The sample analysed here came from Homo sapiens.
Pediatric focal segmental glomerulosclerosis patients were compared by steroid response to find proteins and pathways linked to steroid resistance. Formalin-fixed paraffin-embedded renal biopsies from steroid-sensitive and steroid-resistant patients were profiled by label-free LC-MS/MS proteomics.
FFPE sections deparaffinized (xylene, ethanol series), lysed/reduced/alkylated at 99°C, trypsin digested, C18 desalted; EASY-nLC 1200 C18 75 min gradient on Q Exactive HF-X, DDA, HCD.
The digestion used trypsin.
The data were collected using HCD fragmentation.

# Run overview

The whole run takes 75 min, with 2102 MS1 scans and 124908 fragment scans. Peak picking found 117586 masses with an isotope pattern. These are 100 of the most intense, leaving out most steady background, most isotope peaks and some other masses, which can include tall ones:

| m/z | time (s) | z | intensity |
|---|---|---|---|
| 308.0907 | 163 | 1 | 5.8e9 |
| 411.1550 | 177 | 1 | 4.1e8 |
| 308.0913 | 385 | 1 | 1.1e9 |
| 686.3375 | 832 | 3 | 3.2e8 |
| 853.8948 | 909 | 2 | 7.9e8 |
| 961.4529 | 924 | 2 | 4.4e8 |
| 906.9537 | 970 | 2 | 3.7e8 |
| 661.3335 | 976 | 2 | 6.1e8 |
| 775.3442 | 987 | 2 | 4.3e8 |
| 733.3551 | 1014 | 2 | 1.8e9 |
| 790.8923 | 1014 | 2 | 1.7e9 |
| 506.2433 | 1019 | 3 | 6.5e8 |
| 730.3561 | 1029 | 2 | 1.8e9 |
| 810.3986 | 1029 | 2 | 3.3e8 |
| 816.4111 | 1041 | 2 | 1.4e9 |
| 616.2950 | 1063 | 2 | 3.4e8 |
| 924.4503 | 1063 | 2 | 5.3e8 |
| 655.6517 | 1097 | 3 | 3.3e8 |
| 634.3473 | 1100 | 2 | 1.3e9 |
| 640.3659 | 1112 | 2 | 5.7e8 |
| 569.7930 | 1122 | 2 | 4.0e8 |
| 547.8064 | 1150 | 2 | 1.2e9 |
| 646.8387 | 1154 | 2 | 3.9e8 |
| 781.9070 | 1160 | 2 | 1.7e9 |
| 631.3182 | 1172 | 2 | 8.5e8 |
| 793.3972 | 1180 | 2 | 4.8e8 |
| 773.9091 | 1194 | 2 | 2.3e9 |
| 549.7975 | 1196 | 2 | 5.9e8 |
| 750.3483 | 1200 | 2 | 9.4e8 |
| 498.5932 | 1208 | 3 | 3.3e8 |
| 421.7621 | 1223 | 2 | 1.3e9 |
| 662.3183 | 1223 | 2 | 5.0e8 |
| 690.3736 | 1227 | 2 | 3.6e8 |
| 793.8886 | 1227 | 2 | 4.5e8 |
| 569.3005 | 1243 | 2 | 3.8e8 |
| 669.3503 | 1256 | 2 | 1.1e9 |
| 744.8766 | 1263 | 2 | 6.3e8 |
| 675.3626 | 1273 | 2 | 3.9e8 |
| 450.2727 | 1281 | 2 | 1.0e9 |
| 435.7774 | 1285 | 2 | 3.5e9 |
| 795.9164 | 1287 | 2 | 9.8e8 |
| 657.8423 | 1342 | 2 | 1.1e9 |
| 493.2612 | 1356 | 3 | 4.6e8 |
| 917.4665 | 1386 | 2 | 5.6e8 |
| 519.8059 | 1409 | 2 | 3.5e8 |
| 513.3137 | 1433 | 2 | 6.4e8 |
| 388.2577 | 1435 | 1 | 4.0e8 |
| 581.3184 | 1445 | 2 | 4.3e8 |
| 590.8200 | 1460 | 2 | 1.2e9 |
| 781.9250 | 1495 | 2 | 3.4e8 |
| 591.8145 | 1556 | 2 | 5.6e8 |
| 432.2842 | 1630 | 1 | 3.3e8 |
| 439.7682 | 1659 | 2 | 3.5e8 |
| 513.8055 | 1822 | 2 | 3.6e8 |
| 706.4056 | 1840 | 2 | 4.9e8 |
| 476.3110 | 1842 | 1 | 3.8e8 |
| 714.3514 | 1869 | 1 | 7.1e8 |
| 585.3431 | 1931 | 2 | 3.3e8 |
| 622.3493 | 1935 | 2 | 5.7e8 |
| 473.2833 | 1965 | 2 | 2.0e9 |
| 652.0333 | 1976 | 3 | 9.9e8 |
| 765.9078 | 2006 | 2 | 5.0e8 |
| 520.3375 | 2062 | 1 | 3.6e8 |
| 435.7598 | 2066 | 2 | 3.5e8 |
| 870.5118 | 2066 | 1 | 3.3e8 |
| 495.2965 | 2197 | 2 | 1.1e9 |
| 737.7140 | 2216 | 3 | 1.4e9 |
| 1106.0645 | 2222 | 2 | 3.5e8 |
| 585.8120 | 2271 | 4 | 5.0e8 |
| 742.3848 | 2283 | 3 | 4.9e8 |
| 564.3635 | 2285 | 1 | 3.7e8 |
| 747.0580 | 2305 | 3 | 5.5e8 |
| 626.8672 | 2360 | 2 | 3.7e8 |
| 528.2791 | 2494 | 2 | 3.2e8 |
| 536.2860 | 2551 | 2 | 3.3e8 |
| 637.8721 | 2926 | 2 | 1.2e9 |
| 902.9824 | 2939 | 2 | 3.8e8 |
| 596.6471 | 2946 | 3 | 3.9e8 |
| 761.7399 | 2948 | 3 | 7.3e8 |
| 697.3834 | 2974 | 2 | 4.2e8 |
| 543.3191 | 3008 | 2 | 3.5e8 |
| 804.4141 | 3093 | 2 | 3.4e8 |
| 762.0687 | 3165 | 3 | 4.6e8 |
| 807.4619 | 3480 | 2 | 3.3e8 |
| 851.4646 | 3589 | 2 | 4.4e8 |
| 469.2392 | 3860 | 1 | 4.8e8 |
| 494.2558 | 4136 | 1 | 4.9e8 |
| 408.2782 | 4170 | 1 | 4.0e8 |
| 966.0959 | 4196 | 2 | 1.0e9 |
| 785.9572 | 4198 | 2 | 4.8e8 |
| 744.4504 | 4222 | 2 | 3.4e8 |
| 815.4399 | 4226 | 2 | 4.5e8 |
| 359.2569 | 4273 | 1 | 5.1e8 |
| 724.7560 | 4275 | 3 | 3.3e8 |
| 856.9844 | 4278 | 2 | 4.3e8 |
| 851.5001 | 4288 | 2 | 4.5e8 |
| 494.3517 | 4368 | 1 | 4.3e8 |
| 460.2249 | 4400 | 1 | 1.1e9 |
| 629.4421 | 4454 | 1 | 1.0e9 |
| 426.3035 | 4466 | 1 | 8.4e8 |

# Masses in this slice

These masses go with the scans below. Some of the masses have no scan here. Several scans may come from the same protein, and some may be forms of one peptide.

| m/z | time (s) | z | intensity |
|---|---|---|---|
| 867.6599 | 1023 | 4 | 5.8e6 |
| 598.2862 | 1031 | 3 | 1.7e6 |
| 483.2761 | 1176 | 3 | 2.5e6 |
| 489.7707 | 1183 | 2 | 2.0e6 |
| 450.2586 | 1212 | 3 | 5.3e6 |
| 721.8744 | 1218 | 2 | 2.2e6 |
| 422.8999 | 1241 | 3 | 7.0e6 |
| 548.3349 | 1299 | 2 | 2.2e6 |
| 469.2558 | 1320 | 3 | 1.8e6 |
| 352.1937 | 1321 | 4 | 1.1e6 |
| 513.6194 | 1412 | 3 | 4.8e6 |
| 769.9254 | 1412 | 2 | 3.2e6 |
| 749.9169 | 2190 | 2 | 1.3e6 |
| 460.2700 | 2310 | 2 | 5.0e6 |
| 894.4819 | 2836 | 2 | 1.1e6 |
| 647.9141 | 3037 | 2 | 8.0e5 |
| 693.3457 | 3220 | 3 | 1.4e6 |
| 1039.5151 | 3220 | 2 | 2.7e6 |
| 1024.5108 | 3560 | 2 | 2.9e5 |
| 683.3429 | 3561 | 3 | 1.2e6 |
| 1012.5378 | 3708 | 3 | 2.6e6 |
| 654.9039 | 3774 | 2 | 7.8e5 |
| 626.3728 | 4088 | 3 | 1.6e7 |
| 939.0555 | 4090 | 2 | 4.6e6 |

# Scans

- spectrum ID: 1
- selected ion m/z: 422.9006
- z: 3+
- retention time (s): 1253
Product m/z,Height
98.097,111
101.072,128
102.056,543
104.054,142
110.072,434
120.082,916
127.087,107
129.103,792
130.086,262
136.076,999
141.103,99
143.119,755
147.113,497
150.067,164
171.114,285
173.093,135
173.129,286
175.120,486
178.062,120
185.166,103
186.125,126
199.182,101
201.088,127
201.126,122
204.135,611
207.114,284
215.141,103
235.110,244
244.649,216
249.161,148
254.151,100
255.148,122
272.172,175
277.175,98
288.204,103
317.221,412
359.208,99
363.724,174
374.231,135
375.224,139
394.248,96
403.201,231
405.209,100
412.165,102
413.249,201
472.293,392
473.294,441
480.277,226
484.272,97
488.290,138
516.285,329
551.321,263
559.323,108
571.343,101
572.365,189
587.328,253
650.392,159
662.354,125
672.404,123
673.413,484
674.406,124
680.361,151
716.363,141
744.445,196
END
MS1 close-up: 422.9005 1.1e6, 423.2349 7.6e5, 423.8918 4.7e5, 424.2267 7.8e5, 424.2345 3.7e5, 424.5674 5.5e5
Fragment annotation:
102.056 → immonium E
104.054 → immonium M
129.103 → y1-H2O
130.086 → y1-NH3
136.076 → immonium Y
147.113 → y1
186.125 → y2-H2O
204.135 → y2
317.221 → y3
403.201 → b3
480.277 → y4
488.290 → a4
516.285 → b4
551.321 → y5
559.323 → y10-H2O++
587.328 → b5
662.354 → y6-H2O
680.361 → y6
716.363 → b6
Putative peptide: MK[Methyl]EIAEAYLGK
Probability correct: 0.65
Other possibilities: MKE[Methyl]IAEAYLGK, 0.20
Protein: Heat shock cognate 71 kDa protein (HSPA8, P11142)

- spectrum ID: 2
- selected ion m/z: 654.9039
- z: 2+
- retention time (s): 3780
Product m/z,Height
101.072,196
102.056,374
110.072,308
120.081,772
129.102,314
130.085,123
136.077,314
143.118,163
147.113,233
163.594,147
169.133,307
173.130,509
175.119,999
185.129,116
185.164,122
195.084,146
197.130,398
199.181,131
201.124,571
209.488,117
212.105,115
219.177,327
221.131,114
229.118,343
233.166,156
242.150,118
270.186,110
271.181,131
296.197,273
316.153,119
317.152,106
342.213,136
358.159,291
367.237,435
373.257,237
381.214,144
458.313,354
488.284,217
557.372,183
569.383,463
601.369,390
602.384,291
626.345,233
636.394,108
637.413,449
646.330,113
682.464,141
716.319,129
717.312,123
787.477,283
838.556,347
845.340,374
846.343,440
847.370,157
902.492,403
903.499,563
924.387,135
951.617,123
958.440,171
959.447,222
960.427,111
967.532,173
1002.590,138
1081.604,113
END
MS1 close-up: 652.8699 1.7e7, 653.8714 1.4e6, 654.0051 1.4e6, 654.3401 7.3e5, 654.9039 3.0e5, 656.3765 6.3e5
Fragment annotation:
102.056 → immonium E
175.119 → y1
201.124 → a2
229.118 → b2
296.197 → int(PVV)
358.159 → b3
367.237 → int(K[Formyl]IP)
373.257 → y3
569.383 → y5
682.464 → y6
838.556 → y7
951.617 → y8
Putative peptide: DLEIK[Formyl]IPVVVR
Probability correct: 0.90
Other possibilities: none found
Protein: Succinate--CoA ligase [ADP-forming] subunit beta, mitochondrial (SUCLA2, Q9P2R7)

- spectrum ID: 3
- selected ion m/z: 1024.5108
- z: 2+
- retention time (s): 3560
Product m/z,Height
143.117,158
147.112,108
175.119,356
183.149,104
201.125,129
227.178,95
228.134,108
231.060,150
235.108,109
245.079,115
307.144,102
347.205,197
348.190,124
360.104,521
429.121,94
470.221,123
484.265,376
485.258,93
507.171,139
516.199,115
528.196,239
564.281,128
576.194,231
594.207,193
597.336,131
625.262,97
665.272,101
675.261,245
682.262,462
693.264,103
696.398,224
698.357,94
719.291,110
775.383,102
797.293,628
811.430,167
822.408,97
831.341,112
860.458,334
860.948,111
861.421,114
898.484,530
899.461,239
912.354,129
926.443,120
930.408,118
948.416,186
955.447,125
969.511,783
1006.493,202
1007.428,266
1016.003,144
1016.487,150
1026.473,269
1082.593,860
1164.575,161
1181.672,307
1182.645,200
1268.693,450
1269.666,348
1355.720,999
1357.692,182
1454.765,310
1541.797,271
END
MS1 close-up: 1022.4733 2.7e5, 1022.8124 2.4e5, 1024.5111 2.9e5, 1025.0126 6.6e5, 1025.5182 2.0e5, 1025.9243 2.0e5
Fragment annotation:
175.119 → y1
231.060 → b2
235.108 → int(FS)
347.205 → y3
360.104 → b3
484.265 → y4
485.258 → y9++
507.171 → b4
576.194 → b5-H2O
594.207 → b5
597.336 → y5
665.272 → a6
675.261 → b6-H2O
693.264 → b6
811.430 → y7
898.484 → y8
969.511 → y9
1016.003 → prec-NH3++
1082.593 → y10
1181.672 → y11
1268.693 → y12
1355.720 → y13
Putative peptide: DDEFSVSSVLASDVIHATR
Probability correct: 0.99
Other possibilities: none found
Protein: Serine/threonine-protein kinase MRCK beta (CDC42BPB, Q9Y5S2)

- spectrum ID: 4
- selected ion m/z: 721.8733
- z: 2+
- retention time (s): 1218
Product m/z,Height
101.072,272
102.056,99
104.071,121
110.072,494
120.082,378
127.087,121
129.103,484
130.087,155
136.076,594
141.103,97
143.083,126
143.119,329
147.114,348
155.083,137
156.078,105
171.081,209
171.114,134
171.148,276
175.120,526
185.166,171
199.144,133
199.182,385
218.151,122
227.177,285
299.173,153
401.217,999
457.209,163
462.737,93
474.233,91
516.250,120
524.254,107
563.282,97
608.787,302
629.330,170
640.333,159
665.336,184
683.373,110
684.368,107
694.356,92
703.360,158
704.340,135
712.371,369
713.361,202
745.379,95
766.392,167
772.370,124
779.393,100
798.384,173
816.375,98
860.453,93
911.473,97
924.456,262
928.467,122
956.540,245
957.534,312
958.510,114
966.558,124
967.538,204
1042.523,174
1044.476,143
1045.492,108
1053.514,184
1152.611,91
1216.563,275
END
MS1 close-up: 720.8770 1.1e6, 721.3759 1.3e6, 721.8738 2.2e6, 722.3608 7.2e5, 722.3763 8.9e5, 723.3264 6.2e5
Fragment annotation:
102.056 → immonium E
110.072 → immonium H
136.076 → immonium Y
175.120 → y1
199.182 → a2
227.177 → b2
401.217 → y3
462.737 → y8++
516.250 → y4
608.787 → y10++
629.330 → y5
665.336 → y11++
713.361 → prec-NH3++
766.392 → y6
924.456 → y8
1042.523 → b9
1053.514 → y9
1216.563 → y10
Putative peptide: ILYEGTHLDPER
Probability correct: 0.99
Other possibilities: none found
Protein: Cytochrome c oxidase assembly protein COX20, mitochondrial (COX20, Q5RI15)

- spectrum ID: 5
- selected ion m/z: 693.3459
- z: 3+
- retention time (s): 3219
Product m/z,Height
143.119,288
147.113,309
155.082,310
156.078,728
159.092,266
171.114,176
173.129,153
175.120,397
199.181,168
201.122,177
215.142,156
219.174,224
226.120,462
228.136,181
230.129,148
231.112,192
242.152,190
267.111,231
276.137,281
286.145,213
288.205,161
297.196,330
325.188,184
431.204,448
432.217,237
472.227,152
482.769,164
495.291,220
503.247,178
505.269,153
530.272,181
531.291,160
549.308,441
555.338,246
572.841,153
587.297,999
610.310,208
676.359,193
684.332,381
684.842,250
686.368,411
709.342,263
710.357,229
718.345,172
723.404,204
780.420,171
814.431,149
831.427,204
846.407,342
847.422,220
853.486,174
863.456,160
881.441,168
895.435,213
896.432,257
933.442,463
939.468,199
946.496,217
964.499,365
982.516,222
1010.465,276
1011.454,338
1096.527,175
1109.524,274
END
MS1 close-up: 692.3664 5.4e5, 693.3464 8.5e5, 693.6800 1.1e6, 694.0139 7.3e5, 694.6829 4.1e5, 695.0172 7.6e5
Fragment annotation:
155.082 → b2
156.078 → y1
226.120 → b3
228.136 → int(AVG)
267.111 → y2-NH3
325.188 → b4
431.204 → y3
495.291 → b6
530.272 → y4
587.297 → y5
610.310 → b7
686.368 → y6
723.404 → b8
780.420 → b9
846.407 → y7
863.456 → b10-H2O
933.442 → y8
964.499 → b11-H2O
982.516 → b11
Putative peptide: GPAVGIDLGTTYSC[Carbamidomethyl]VGVFQH
Probability correct: 0.99
Other possibilities: none found
Protein: Heat shock cognate 71 kDa protein (HSPA8, P11142)

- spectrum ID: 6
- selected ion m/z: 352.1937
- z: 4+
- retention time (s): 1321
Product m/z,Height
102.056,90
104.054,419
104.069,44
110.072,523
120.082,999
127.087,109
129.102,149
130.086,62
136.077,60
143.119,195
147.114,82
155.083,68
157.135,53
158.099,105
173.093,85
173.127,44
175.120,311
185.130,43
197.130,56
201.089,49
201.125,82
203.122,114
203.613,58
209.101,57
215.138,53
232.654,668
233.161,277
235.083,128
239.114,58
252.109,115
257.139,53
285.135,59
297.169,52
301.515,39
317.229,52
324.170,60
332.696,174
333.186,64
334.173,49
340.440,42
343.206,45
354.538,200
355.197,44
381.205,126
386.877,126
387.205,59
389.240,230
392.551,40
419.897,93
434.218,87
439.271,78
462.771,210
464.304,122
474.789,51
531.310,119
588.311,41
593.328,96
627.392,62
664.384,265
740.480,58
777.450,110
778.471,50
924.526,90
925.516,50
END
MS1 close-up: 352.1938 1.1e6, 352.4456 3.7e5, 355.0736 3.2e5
Fragment annotation:
102.056 → immonium E
104.054 → immonium M
110.072 → immonium H
120.082 → immonium F
157.135 → int(IA-CO)
173.093 → int(AE-CO)
175.120 → y1
185.130 → int(IA)
201.089 → int(AE)
203.122 → a2
232.654 → y3++
252.109 → int(NH)
257.139 → int(HF-CO)
285.135 → int(HF)
297.169 → y4++
317.229 → y2
332.696 → y5++
354.538 → y8+++
389.240 → y6++
392.551 → y9+++
462.771 → y7++
464.304 → y3
531.310 → y8++
588.311 → y9++
664.384 → y5
777.450 → y6
924.526 → y7
Putative peptide: MVNHFIAEFK[Methyl]R
Probability correct: 0.90
Other possibilities: none found
Protein: Heat shock cognate 71 kDa protein (HSPA8, P11142)

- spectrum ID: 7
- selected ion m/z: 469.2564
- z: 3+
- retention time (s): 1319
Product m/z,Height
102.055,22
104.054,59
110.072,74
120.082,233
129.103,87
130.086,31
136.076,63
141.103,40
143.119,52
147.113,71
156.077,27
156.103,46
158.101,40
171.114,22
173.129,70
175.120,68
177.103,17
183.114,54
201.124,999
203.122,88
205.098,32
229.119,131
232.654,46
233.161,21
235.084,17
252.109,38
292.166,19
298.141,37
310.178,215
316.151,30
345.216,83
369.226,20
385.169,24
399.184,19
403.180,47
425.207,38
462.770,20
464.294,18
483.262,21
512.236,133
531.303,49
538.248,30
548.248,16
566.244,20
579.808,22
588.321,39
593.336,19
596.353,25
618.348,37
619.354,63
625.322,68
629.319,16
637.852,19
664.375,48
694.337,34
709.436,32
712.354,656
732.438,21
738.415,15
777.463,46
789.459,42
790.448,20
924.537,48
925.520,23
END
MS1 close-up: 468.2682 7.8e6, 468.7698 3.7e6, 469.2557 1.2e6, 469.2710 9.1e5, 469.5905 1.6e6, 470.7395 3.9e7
Same neutral mass as scan 6, in a different charge state and at about the same time. Shared peaks include scan 6's y3, y3++, y5, y6, y7, y7++, y8++ and y9++.
Fragment annotation:
102.055 → immonium E
104.054 → immonium M
110.072 → immonium H
120.082 → immonium F
175.120 → y1
203.122 → a2
232.654 → y3++
462.770 → y7++
464.294 → y3
531.303 → y8++
579.808 → y9-NH3++
588.321 → y9++
593.336 → y4
637.852 → y10++
664.375 → y5
777.463 → y6
924.537 → y7
Putative peptide: MVNHFIAEFK[Methyl]R
Probability correct: 0.70
Other possibilities: none found
Protein: Heat shock cognate 71 kDa protein (HSPA8, P11142), if the peptide is right

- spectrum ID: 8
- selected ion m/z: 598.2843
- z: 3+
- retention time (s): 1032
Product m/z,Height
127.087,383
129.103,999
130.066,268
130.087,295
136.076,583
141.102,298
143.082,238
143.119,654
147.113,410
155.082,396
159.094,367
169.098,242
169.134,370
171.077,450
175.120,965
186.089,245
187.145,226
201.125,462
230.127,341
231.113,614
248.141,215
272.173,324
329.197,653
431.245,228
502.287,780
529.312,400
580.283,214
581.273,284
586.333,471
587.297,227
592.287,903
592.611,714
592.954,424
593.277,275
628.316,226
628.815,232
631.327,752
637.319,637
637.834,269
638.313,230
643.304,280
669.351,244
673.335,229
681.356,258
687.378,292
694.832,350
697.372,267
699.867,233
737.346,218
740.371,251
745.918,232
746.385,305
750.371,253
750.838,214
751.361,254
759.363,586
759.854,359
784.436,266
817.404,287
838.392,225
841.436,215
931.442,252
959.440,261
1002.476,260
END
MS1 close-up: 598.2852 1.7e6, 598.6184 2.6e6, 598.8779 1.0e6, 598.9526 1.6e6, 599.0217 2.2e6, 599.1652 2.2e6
Fragment annotation:
159.094 → immonium W
175.120 → y1
248.141 → a2
431.245 → y3
592.287 → prec-H2O+++
592.611 → prec-NH3+++
628.316 → y10-H2O++
628.815 → y10-NH3++
631.327 → y5
637.319 → y10++
694.832 → y11++
750.838 → y12-NH3++
759.363 → y12++
817.404 → y6
931.442 → y7
1002.476 → y8
Putative peptide: QFEDEK[Methyl]ANWEAQQR
Probability correct: 0.65
Other possibilities: QFEDE[Methyl]KANWEAQQR, 0.20
Protein: Septin-7 (SEPTIN7, Q16181)

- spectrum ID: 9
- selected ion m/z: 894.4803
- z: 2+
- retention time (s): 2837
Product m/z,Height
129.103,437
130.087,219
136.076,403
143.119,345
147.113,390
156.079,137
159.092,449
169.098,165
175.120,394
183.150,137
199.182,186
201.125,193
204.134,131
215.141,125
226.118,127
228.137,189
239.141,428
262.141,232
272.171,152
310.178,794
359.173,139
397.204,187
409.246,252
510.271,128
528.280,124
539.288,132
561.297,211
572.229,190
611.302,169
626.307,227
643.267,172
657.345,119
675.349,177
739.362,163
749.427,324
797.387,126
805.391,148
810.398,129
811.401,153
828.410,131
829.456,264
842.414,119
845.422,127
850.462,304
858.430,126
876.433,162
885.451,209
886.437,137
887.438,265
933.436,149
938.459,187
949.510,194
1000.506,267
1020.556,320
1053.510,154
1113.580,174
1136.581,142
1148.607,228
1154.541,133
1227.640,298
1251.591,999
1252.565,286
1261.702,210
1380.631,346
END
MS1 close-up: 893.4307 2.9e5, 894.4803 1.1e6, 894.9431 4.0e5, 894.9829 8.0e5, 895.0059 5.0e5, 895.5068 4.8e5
Fragment annotation: -
Putative peptide: no confident match

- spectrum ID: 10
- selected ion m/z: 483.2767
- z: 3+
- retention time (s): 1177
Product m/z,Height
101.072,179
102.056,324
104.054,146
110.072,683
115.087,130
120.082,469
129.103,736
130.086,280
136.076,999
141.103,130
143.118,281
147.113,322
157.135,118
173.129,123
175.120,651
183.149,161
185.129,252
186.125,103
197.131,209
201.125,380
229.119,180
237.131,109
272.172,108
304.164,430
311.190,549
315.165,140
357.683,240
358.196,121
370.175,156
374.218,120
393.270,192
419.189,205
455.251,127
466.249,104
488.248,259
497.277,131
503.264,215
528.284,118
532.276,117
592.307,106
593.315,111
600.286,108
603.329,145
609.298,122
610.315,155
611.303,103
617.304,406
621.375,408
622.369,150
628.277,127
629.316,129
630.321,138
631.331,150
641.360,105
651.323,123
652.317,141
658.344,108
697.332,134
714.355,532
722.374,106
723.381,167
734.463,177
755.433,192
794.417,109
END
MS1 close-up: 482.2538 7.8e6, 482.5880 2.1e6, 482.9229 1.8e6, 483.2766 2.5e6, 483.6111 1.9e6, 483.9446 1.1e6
Fragment annotation:
101.072 → immonium Q
102.056 → immonium E
110.072 → immonium H
175.120 → y1
197.131 → b3++
311.190 → b5++
357.683 → y6++
374.218 → y3
393.270 → b3
503.264 → y4
528.284 → y9++
593.315 → b10-NH3++
600.286 → y5-NH3
617.304 → y5
621.375 → b5
697.332 → y6-NH3
714.355 → y6
734.463 → b6
Putative peptide: K[Methyl]IHIDLPNEQAR
Probability correct: 0.65
Other possibilities: KIHID[Methyl]LPNEQAR, 0.10
Protein: 26S proteasome regulatory subunit 10B (PSMC6, P62333), if the peptide is right

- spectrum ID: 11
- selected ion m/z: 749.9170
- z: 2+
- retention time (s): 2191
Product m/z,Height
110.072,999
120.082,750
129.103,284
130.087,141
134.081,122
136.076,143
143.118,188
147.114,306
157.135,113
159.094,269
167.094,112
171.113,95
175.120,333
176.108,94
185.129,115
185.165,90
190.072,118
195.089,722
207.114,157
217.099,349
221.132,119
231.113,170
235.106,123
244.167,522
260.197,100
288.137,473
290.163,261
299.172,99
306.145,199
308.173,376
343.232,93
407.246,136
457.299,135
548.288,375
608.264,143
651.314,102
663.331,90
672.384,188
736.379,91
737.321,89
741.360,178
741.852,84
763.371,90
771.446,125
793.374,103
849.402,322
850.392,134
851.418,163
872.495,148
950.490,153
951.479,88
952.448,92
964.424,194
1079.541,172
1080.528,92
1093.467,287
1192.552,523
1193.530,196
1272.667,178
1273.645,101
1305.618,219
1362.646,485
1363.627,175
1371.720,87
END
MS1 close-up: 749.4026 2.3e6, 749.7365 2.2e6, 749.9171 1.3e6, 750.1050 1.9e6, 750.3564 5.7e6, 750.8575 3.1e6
Fragment annotation: -
Putative peptide: no confident match

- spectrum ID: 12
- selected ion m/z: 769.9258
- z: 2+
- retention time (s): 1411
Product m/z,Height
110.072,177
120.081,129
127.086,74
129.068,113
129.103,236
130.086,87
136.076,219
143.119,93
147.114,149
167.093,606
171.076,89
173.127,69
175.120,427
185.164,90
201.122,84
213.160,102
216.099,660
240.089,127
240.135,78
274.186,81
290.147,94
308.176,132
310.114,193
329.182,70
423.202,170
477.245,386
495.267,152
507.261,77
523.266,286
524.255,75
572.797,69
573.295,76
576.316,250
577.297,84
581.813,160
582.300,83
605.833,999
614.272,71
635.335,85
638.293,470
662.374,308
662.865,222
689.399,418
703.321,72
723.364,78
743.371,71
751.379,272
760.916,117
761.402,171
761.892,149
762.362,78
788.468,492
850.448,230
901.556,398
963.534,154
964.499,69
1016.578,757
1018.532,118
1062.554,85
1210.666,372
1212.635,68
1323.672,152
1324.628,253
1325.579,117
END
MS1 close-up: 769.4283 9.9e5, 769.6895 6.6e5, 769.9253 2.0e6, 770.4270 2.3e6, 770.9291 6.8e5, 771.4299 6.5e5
Fragment annotation:
110.072 → immonium H
175.120 → y1
213.160 → int(IV)
216.099 → b2
308.176 → int(IH[Carbamidomethyl])
329.182 → b3
423.202 → int(IH[Carbamidomethyl]D)
477.245 → y5
495.267 → a4
523.266 → b4
576.316 → y6
605.833 → y11++
638.293 → b5
662.374 → y12++
689.399 → y7
751.379 → b6
760.916 → prec-H2O++
761.402 → prec-NH3++
788.468 → y8
850.448 → b7
901.556 → y9
963.534 → b8
1016.578 → y10
1210.666 → y11
Putative peptide: SQIH[Carbamidomethyl]DIVLVGGSTR
Probability correct: 0.90
Other possibilities: none found
Protein: Heat shock cognate 71 kDa protein (HSPA8, P11142)

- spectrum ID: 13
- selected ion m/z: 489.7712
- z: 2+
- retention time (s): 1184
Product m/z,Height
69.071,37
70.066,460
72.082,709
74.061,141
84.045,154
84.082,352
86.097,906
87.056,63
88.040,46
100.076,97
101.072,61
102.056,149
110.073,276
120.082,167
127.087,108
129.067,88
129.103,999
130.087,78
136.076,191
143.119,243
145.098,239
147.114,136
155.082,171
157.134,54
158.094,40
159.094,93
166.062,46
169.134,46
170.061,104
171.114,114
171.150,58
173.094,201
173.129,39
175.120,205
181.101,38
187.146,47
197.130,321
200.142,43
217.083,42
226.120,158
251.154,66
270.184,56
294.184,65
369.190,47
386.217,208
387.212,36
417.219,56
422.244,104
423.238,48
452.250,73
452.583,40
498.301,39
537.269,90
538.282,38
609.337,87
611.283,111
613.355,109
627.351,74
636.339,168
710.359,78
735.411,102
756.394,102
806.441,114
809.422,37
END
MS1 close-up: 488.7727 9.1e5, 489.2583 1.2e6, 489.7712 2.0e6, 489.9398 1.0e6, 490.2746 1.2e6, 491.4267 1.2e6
Fragment annotation:
72.082 → immonium V
74.061 → immonium T
84.082 → immonium K-NH3
88.040 → immonium D
120.082 → immonium F
129.103 → y1-H2O
130.087 → y1-NH3
145.098 → a2
147.114 → y1
155.082 → b2-H2O
173.094 → b2
226.120 → b3-H2O
270.184 → int(AVV)
294.184 → y2
422.244 → y4
537.269 → y5
636.339 → y6
735.411 → y7
806.441 → y8
Putative peptide: ATAVVDGAFK
Probability correct: 0.99
Other possibilities: none found
Protein: Peroxiredoxin-2 (PRDX2, P32119)

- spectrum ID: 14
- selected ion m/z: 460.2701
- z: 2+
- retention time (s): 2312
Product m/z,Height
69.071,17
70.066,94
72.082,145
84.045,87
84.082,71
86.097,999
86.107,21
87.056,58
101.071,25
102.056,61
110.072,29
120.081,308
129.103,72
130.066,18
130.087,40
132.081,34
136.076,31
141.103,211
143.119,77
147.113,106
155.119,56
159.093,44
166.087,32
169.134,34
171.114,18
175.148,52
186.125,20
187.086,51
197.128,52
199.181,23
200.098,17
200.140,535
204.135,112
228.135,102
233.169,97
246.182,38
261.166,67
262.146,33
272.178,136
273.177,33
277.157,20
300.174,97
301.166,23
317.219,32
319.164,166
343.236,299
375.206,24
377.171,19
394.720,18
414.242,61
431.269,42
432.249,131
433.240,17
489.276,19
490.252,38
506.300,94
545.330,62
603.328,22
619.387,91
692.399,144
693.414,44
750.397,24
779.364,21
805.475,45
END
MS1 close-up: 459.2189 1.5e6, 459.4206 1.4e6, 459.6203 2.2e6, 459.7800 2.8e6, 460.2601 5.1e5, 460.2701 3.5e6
Fragment annotation:
84.082 → immonium K-NH3
86.097 → immonium L/I
87.056 → a1
120.081 → immonium F
129.103 → y1-H2O
130.087 → y1-NH3
147.113 → y1
186.125 → y2-H2O
200.140 → a2
204.135 → y2
228.135 → b2
319.164 → y3
375.206 → b3
414.242 → y4-H2O
432.249 → y4
489.276 → int(FIID)
545.330 → y5
692.399 → y6
805.475 → y7
Putative peptide: [Carbamidomethyl]-GLFIIDGK
Probability correct: 0.85
Other possibilities: none found
Protein: Peroxiredoxin-2 (PRDX2, P32119)

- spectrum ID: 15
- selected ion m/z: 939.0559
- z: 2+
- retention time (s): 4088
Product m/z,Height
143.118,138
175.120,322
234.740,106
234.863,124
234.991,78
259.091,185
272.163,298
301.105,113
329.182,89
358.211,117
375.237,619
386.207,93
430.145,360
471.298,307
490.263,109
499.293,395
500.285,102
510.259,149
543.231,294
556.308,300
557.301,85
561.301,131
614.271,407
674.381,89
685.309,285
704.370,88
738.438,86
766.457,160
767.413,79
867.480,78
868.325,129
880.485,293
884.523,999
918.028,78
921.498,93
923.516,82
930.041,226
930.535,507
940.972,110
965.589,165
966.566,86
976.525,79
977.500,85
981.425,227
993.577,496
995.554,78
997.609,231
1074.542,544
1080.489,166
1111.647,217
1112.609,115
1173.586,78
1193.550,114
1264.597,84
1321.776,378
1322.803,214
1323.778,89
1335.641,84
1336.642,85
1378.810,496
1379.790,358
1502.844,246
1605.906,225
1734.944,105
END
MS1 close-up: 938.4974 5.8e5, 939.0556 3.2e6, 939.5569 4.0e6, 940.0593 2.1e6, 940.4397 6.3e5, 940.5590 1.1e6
Fragment annotation:
175.120 → y1
272.163 → b2
329.182 → b3
358.211 → y3-NH3
375.237 → y3
386.207 → b4
471.298 → a5
490.263 → y4
499.293 → b5
556.308 → b6
561.301 → y5
674.381 → y6
766.457 → b8
867.480 → y8-NH3
880.485 → b9
884.523 → y8
930.041 → prec-H2O++
930.535 → prec-NH3++
993.577 → b10
997.609 → y9
1111.647 → y10
1321.776 → y12
1378.810 → y13
1502.844 → b15
1605.906 → y16
1734.944 → y17
Putative peptide: K[Methyl]EGGLGPLNIPLLADVTR
Probability correct: 0.90
Other possibilities: none found
Protein: Peroxiredoxin-2 (PRDX2, P32119)

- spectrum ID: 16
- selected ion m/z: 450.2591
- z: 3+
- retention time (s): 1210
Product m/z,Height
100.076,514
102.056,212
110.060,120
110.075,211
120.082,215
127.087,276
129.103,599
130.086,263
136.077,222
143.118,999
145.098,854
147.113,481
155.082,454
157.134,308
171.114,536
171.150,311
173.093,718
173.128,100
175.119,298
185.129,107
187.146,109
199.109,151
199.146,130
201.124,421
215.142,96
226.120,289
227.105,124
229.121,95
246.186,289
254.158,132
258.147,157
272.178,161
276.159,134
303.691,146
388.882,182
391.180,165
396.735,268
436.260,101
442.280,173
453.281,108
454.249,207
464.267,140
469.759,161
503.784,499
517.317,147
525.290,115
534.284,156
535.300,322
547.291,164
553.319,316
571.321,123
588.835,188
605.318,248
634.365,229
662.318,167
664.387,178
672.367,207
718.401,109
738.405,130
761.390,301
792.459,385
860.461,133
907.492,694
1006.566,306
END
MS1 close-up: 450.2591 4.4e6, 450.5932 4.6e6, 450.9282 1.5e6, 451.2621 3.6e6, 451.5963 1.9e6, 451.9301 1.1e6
Against scan 13, the neutral mass is about 370.23 Da heavier. The peaks in common include that scan's b2 and y1. Shifted by that mass: scan 13's y4 to 792.459 (y7 here), y5 to 907.492 (y8 here), y6 to 1006.566 (y9 here).
Fragment annotation:
102.056 → immonium E
120.082 → immonium F
129.103 → y1-H2O
130.086 → y1-NH3
145.098 → a2
147.113 → y1
155.082 → b2-H2O
173.093 → b2
226.120 → b3-H2O
246.186 → y2
396.735 → y7++
454.249 → y8++
503.784 → y9++
553.319 → y10++
588.835 → y11++
792.459 → y7
907.492 → y8
1006.566 → y9
Putative peptide: ATAVVDGAFK[Methyl]EVK
Probability correct: 0.65
Other possibilities: ATAVVDGAFKE[Methyl]VK, 0.20
Protein: Peroxiredoxin-2 (PRDX2, P32119)

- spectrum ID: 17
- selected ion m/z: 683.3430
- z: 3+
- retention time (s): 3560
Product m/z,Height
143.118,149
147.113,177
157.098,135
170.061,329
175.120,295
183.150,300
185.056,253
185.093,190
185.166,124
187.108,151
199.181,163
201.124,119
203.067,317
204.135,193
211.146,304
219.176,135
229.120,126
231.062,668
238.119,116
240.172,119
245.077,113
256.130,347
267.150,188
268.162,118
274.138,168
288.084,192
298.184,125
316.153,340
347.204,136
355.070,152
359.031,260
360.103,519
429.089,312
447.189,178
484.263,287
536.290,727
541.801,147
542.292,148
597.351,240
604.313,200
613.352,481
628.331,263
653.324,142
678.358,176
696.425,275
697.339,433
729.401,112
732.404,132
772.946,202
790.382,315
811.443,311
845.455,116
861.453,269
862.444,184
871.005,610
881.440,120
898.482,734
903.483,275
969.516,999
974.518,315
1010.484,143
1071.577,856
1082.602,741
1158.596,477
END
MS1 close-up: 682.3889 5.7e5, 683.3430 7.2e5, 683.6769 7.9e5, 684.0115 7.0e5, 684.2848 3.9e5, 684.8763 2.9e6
Same neutral mass as scan 3, at another charge and at about the same time. Recurring here: that scan's b3, y1, y3, y4, y7, y8, y9 and y10.
Fragment annotation:
175.120 → y1
203.067 → a2
231.062 → b2
256.130 → int(SVS-H2O)
274.138 → int(SVS)
347.204 → y3
360.103 → b3
484.263 → y4
541.801 → y10++
597.351 → y5
678.358 → y13++
696.425 → y6
811.443 → y7
881.440 → y8-NH3
898.482 → y8
969.516 → y9
1082.602 → y10
Putative peptide: DDEFSVSSVLASDVIHATR
Probability correct: 0.99
Other possibilities: none found
Protein: Serine/threonine-protein kinase MRCK beta (CDC42BPB, Q9Y5S2)

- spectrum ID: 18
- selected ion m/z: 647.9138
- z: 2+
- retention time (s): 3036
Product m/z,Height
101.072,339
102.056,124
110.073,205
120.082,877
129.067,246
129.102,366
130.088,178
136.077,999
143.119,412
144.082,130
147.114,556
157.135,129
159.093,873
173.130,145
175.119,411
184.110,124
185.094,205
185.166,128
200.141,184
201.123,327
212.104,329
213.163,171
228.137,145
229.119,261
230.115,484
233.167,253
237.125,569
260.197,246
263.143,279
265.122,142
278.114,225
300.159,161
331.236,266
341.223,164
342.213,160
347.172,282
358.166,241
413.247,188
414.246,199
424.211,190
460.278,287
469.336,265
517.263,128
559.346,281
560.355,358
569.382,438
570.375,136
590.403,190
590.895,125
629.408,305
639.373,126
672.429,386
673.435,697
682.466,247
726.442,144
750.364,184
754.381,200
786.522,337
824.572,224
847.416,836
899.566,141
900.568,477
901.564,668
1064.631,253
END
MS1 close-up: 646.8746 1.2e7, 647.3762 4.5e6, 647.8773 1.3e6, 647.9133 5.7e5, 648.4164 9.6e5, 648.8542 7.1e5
Fragment annotation:
102.056 → immonium E
175.119 → y1
201.123 → a2
229.119 → b2
358.166 → b3
469.336 → y8++
569.382 → y5
590.403 → y10++
682.466 → y6
726.442 → b6
824.572 → y7
Putative peptide: DLEIK[Methyl]IPVVVR
Probability correct: 0.40
Other possibilities: none found
Protein: Succinate--CoA ligase [ADP-forming] subunit beta, mitochondrial (SUCLA2, Q9P2R7), if the peptide is right

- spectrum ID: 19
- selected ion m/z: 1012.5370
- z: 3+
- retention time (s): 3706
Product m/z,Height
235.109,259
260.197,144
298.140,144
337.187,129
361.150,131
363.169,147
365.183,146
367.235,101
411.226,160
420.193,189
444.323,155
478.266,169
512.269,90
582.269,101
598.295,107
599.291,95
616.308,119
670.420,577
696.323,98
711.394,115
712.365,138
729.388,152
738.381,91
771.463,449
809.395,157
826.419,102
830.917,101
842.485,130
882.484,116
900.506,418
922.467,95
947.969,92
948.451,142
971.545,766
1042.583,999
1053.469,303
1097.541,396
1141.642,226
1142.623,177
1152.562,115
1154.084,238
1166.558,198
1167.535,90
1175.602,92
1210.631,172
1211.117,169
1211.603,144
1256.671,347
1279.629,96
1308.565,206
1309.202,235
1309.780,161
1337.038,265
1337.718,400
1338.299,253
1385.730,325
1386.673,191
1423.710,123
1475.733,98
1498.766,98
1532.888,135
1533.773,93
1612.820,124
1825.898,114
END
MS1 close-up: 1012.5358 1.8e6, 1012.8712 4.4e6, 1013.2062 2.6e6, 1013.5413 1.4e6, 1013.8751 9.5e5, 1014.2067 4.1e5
Fragment annotation:
235.109 → b2
260.197 → y2
363.169 → b3
367.235 → int(GPVL)
420.193 → b4
444.323 → y4
598.295 → b6-H2O
599.291 → b6-NH3
616.308 → b6
711.394 → b7-H2O
712.365 → b15++
729.388 → b7
771.463 → y7
842.485 → b8
882.484 → b9-NH3
900.506 → y8
947.969 → b19++
971.545 → y9
1042.583 → y10
1097.541 → y22++
1141.642 → y11
1154.084 → y23++
1210.631 → b12
1256.671 → y12
1385.730 → y13
1423.710 → b15
1612.820 → y15
Putative peptide: SFQGPVLIGSSHGGVNIEDVAAESPE[Methyl]AIIK
Probability correct: 0.25
Other possibilities: SFQGPVLIGSSHGGVNIEDVAAE[Methyl]SPEAIIK, 0.20
Protein: Succinate--CoA ligase [ADP-forming] subunit beta, mitochondrial (SUCLA2, Q9P2R7), if the peptide is right

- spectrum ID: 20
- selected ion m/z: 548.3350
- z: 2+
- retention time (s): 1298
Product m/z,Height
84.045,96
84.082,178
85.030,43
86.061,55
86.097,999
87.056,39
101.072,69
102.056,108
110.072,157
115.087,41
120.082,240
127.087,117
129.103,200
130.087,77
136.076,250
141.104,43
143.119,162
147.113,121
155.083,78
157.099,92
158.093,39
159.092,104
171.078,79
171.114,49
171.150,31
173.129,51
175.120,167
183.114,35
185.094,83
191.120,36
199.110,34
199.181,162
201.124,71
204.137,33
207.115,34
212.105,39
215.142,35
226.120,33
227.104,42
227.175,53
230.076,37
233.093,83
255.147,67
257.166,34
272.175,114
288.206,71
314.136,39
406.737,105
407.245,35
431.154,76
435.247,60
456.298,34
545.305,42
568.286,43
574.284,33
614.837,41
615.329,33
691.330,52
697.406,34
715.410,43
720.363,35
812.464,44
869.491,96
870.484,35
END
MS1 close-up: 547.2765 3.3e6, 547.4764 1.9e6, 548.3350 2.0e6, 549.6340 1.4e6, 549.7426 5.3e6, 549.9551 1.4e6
Fragment annotation:
84.082 → immonium K-NH3
86.097 → immonium L/I
87.056 → immonium N
129.103 → y1-H2O
130.087 → y1-NH3
147.113 → y1
199.181 → a2
204.137 → y2
212.105 → int(GPG)
227.175 → b2
406.737 → y8++
435.247 → y9++
545.305 → y5
715.410 → y7
812.464 → y8
869.491 → y9
Putative peptide: ILGPGLNK[Formyl]AGK
Probability correct: 0.70
Other possibilities: none found
Protein: Large ribosomal subunit protein uL1 (RPL10A, P62906), if the peptide is right

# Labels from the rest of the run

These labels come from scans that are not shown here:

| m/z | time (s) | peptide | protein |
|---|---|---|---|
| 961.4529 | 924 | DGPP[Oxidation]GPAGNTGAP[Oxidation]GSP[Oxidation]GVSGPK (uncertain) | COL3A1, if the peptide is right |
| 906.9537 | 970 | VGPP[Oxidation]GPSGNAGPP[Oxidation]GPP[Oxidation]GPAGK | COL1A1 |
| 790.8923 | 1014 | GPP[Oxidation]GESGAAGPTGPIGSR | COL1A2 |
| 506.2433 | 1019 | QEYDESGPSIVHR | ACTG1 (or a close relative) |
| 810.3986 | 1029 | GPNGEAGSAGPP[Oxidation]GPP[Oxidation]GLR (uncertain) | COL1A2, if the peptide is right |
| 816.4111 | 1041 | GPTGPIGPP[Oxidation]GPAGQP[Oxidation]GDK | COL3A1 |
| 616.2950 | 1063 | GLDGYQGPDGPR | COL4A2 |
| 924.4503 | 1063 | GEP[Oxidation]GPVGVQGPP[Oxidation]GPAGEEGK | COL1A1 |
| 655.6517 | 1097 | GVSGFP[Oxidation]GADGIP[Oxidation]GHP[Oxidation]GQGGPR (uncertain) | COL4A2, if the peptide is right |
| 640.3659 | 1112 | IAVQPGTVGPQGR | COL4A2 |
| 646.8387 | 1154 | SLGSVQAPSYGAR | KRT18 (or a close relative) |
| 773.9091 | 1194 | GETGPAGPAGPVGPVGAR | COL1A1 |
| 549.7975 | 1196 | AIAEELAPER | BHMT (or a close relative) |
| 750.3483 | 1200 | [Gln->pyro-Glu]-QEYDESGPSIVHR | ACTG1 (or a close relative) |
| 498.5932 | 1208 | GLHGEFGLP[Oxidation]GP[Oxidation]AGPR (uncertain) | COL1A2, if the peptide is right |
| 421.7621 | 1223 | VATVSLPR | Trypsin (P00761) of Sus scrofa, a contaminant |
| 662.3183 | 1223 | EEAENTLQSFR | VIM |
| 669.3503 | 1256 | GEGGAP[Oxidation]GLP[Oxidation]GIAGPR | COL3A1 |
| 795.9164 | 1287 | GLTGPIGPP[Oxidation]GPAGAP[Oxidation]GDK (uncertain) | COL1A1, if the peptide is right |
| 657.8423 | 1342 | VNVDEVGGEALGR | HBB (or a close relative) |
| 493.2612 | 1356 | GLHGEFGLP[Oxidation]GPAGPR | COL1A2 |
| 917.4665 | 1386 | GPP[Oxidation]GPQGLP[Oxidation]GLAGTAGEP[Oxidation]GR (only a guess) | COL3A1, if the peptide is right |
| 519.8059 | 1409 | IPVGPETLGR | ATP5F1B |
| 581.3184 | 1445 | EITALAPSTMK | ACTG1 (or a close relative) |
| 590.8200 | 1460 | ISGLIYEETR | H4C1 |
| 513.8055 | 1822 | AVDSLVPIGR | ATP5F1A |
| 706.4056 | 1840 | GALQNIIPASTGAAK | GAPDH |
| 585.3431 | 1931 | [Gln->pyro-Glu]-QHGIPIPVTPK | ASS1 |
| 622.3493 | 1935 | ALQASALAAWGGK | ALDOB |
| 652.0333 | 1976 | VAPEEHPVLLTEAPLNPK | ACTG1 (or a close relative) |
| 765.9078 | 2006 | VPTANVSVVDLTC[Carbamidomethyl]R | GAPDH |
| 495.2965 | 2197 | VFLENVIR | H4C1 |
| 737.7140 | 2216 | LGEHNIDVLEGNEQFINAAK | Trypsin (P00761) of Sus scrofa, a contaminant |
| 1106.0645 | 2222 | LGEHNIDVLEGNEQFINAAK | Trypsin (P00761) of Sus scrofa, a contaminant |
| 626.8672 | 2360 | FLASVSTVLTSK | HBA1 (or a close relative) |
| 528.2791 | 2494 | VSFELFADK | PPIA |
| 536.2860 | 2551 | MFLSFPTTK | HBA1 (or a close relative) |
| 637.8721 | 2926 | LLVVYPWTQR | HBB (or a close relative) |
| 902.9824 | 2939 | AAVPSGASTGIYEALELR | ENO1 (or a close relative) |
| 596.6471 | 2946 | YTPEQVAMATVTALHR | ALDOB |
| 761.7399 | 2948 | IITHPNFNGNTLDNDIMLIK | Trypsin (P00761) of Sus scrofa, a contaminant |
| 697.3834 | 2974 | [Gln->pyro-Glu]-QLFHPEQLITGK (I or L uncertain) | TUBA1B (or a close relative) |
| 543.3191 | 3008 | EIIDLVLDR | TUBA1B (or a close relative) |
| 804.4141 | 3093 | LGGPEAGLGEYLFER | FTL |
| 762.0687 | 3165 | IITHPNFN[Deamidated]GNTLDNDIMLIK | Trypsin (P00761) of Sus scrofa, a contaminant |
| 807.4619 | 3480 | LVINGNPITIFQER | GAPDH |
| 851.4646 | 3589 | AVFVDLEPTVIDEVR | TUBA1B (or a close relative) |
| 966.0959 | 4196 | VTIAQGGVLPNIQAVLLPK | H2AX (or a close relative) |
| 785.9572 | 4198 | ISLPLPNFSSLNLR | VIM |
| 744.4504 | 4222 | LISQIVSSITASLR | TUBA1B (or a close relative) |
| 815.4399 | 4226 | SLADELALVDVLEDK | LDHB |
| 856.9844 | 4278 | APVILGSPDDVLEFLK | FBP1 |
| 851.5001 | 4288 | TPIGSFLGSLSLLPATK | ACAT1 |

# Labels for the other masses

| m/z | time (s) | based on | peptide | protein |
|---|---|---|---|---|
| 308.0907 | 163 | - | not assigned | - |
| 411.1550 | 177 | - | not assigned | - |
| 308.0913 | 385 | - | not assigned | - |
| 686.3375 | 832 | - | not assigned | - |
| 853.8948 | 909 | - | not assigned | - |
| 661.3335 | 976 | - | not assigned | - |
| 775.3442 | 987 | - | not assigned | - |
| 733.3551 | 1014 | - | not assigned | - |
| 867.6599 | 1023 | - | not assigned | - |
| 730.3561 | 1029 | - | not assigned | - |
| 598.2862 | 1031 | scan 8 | QFEDEK[Methyl]ANWEAQQR (site uncertain) | SEPTIN7 |
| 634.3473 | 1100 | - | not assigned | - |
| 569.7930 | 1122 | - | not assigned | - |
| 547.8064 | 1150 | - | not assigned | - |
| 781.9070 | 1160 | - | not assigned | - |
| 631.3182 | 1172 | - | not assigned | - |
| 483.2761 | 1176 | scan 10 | K[Methyl]IHIDLPNEQAR (uncertain) | PSMC6, if the peptide is right |
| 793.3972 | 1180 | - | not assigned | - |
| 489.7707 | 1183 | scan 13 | ATAVVDGAFK | PRDX2 |
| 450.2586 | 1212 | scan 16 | ATAVVDGAFK[Methyl]EVK (site uncertain) | PRDX2 |
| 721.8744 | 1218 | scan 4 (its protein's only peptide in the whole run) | ILYEGTHLDPER | COX20 (rests on one peptide) |
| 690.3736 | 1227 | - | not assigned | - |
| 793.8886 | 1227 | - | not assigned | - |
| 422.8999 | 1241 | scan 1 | MK[Methyl]EIAEAYLGK (site uncertain) | HSPA8 |
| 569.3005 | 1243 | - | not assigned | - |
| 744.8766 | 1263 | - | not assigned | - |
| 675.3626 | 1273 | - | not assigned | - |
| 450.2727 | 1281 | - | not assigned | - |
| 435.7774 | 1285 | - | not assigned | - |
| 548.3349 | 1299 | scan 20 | ILGPGLNK[Formyl]AGK (uncertain) | RPL10A, if the peptide is right |
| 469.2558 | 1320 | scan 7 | MVNHFIAEFK[Methyl]R (uncertain) | HSPA8, if the peptide is right |
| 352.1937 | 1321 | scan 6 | MVNHFIAEFK[Methyl]R | HSPA8 |
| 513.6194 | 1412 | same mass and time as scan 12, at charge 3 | SQIH[Carbamidomethyl]DIVLVGGSTR | HSPA8 |
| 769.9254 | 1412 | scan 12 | SQIH[Carbamidomethyl]DIVLVGGSTR | HSPA8 |
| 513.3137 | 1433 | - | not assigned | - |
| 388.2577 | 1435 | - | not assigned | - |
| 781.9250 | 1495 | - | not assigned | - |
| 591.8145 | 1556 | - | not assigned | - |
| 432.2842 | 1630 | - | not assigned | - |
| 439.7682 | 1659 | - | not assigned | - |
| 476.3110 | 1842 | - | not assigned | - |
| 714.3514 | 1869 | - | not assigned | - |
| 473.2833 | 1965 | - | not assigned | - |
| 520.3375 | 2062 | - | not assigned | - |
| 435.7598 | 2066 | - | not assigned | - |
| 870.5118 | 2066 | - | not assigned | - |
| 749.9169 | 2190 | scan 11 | not assigned | - |
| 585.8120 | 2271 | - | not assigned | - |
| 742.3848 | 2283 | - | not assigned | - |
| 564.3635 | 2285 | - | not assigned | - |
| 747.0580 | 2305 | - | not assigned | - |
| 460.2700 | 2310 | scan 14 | [Carbamidomethyl]-GLFIIDGK | PRDX2 |
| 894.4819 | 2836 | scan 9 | not assigned | - |
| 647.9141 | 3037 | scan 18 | DLEIK[Methyl]IPVVVR (only a guess) | SUCLA2, if the peptide is right |
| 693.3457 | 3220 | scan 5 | GPAVGIDLGTTYSC[Carbamidomethyl]VGVFQH | HSPA8 |
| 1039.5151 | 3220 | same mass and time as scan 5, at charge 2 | GPAVGIDLGTTYSC[Carbamidomethyl]VGVFQH | HSPA8 |
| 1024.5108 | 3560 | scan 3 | DDEFSVSSVLASDVIHATR | CDC42BPB |
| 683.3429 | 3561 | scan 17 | DDEFSVSSVLASDVIHATR | CDC42BPB |
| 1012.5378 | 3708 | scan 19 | SFQGPVLIGSSHGGVNIEDVAAESPE[Methyl]AIIK (only a guess) | SUCLA2, if the peptide is right |
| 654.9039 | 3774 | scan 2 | DLEIK[Formyl]IPVVVR | SUCLA2 |
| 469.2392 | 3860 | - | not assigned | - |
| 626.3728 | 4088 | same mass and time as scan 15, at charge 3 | K[Methyl]EGGLGPLNIPLLADVTR | PRDX2 |
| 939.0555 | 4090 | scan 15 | K[Methyl]EGGLGPLNIPLLADVTR | PRDX2 |
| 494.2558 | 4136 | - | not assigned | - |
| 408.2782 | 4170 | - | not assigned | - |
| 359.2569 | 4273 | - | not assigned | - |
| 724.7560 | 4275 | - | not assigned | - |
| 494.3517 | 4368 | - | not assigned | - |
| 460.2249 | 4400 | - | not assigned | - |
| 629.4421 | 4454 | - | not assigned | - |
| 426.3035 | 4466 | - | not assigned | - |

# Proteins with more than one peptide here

- Scans 1, 5, 6 and 12: 4 peptides of Heat shock cognate 71 kDa protein (HSPA8, P11142). These scans cover residues 4-23, 127-137, 237-247 and 329-342 of its 646 residues. Scan 7 may belong here too.
- Scans 13, 14, 15 and 16: 4 peptides of Peroxiredoxin-2 (PRDX2, P32119). These scans cover residues 17-29, 92-109 and 128-135 of its 198 residues.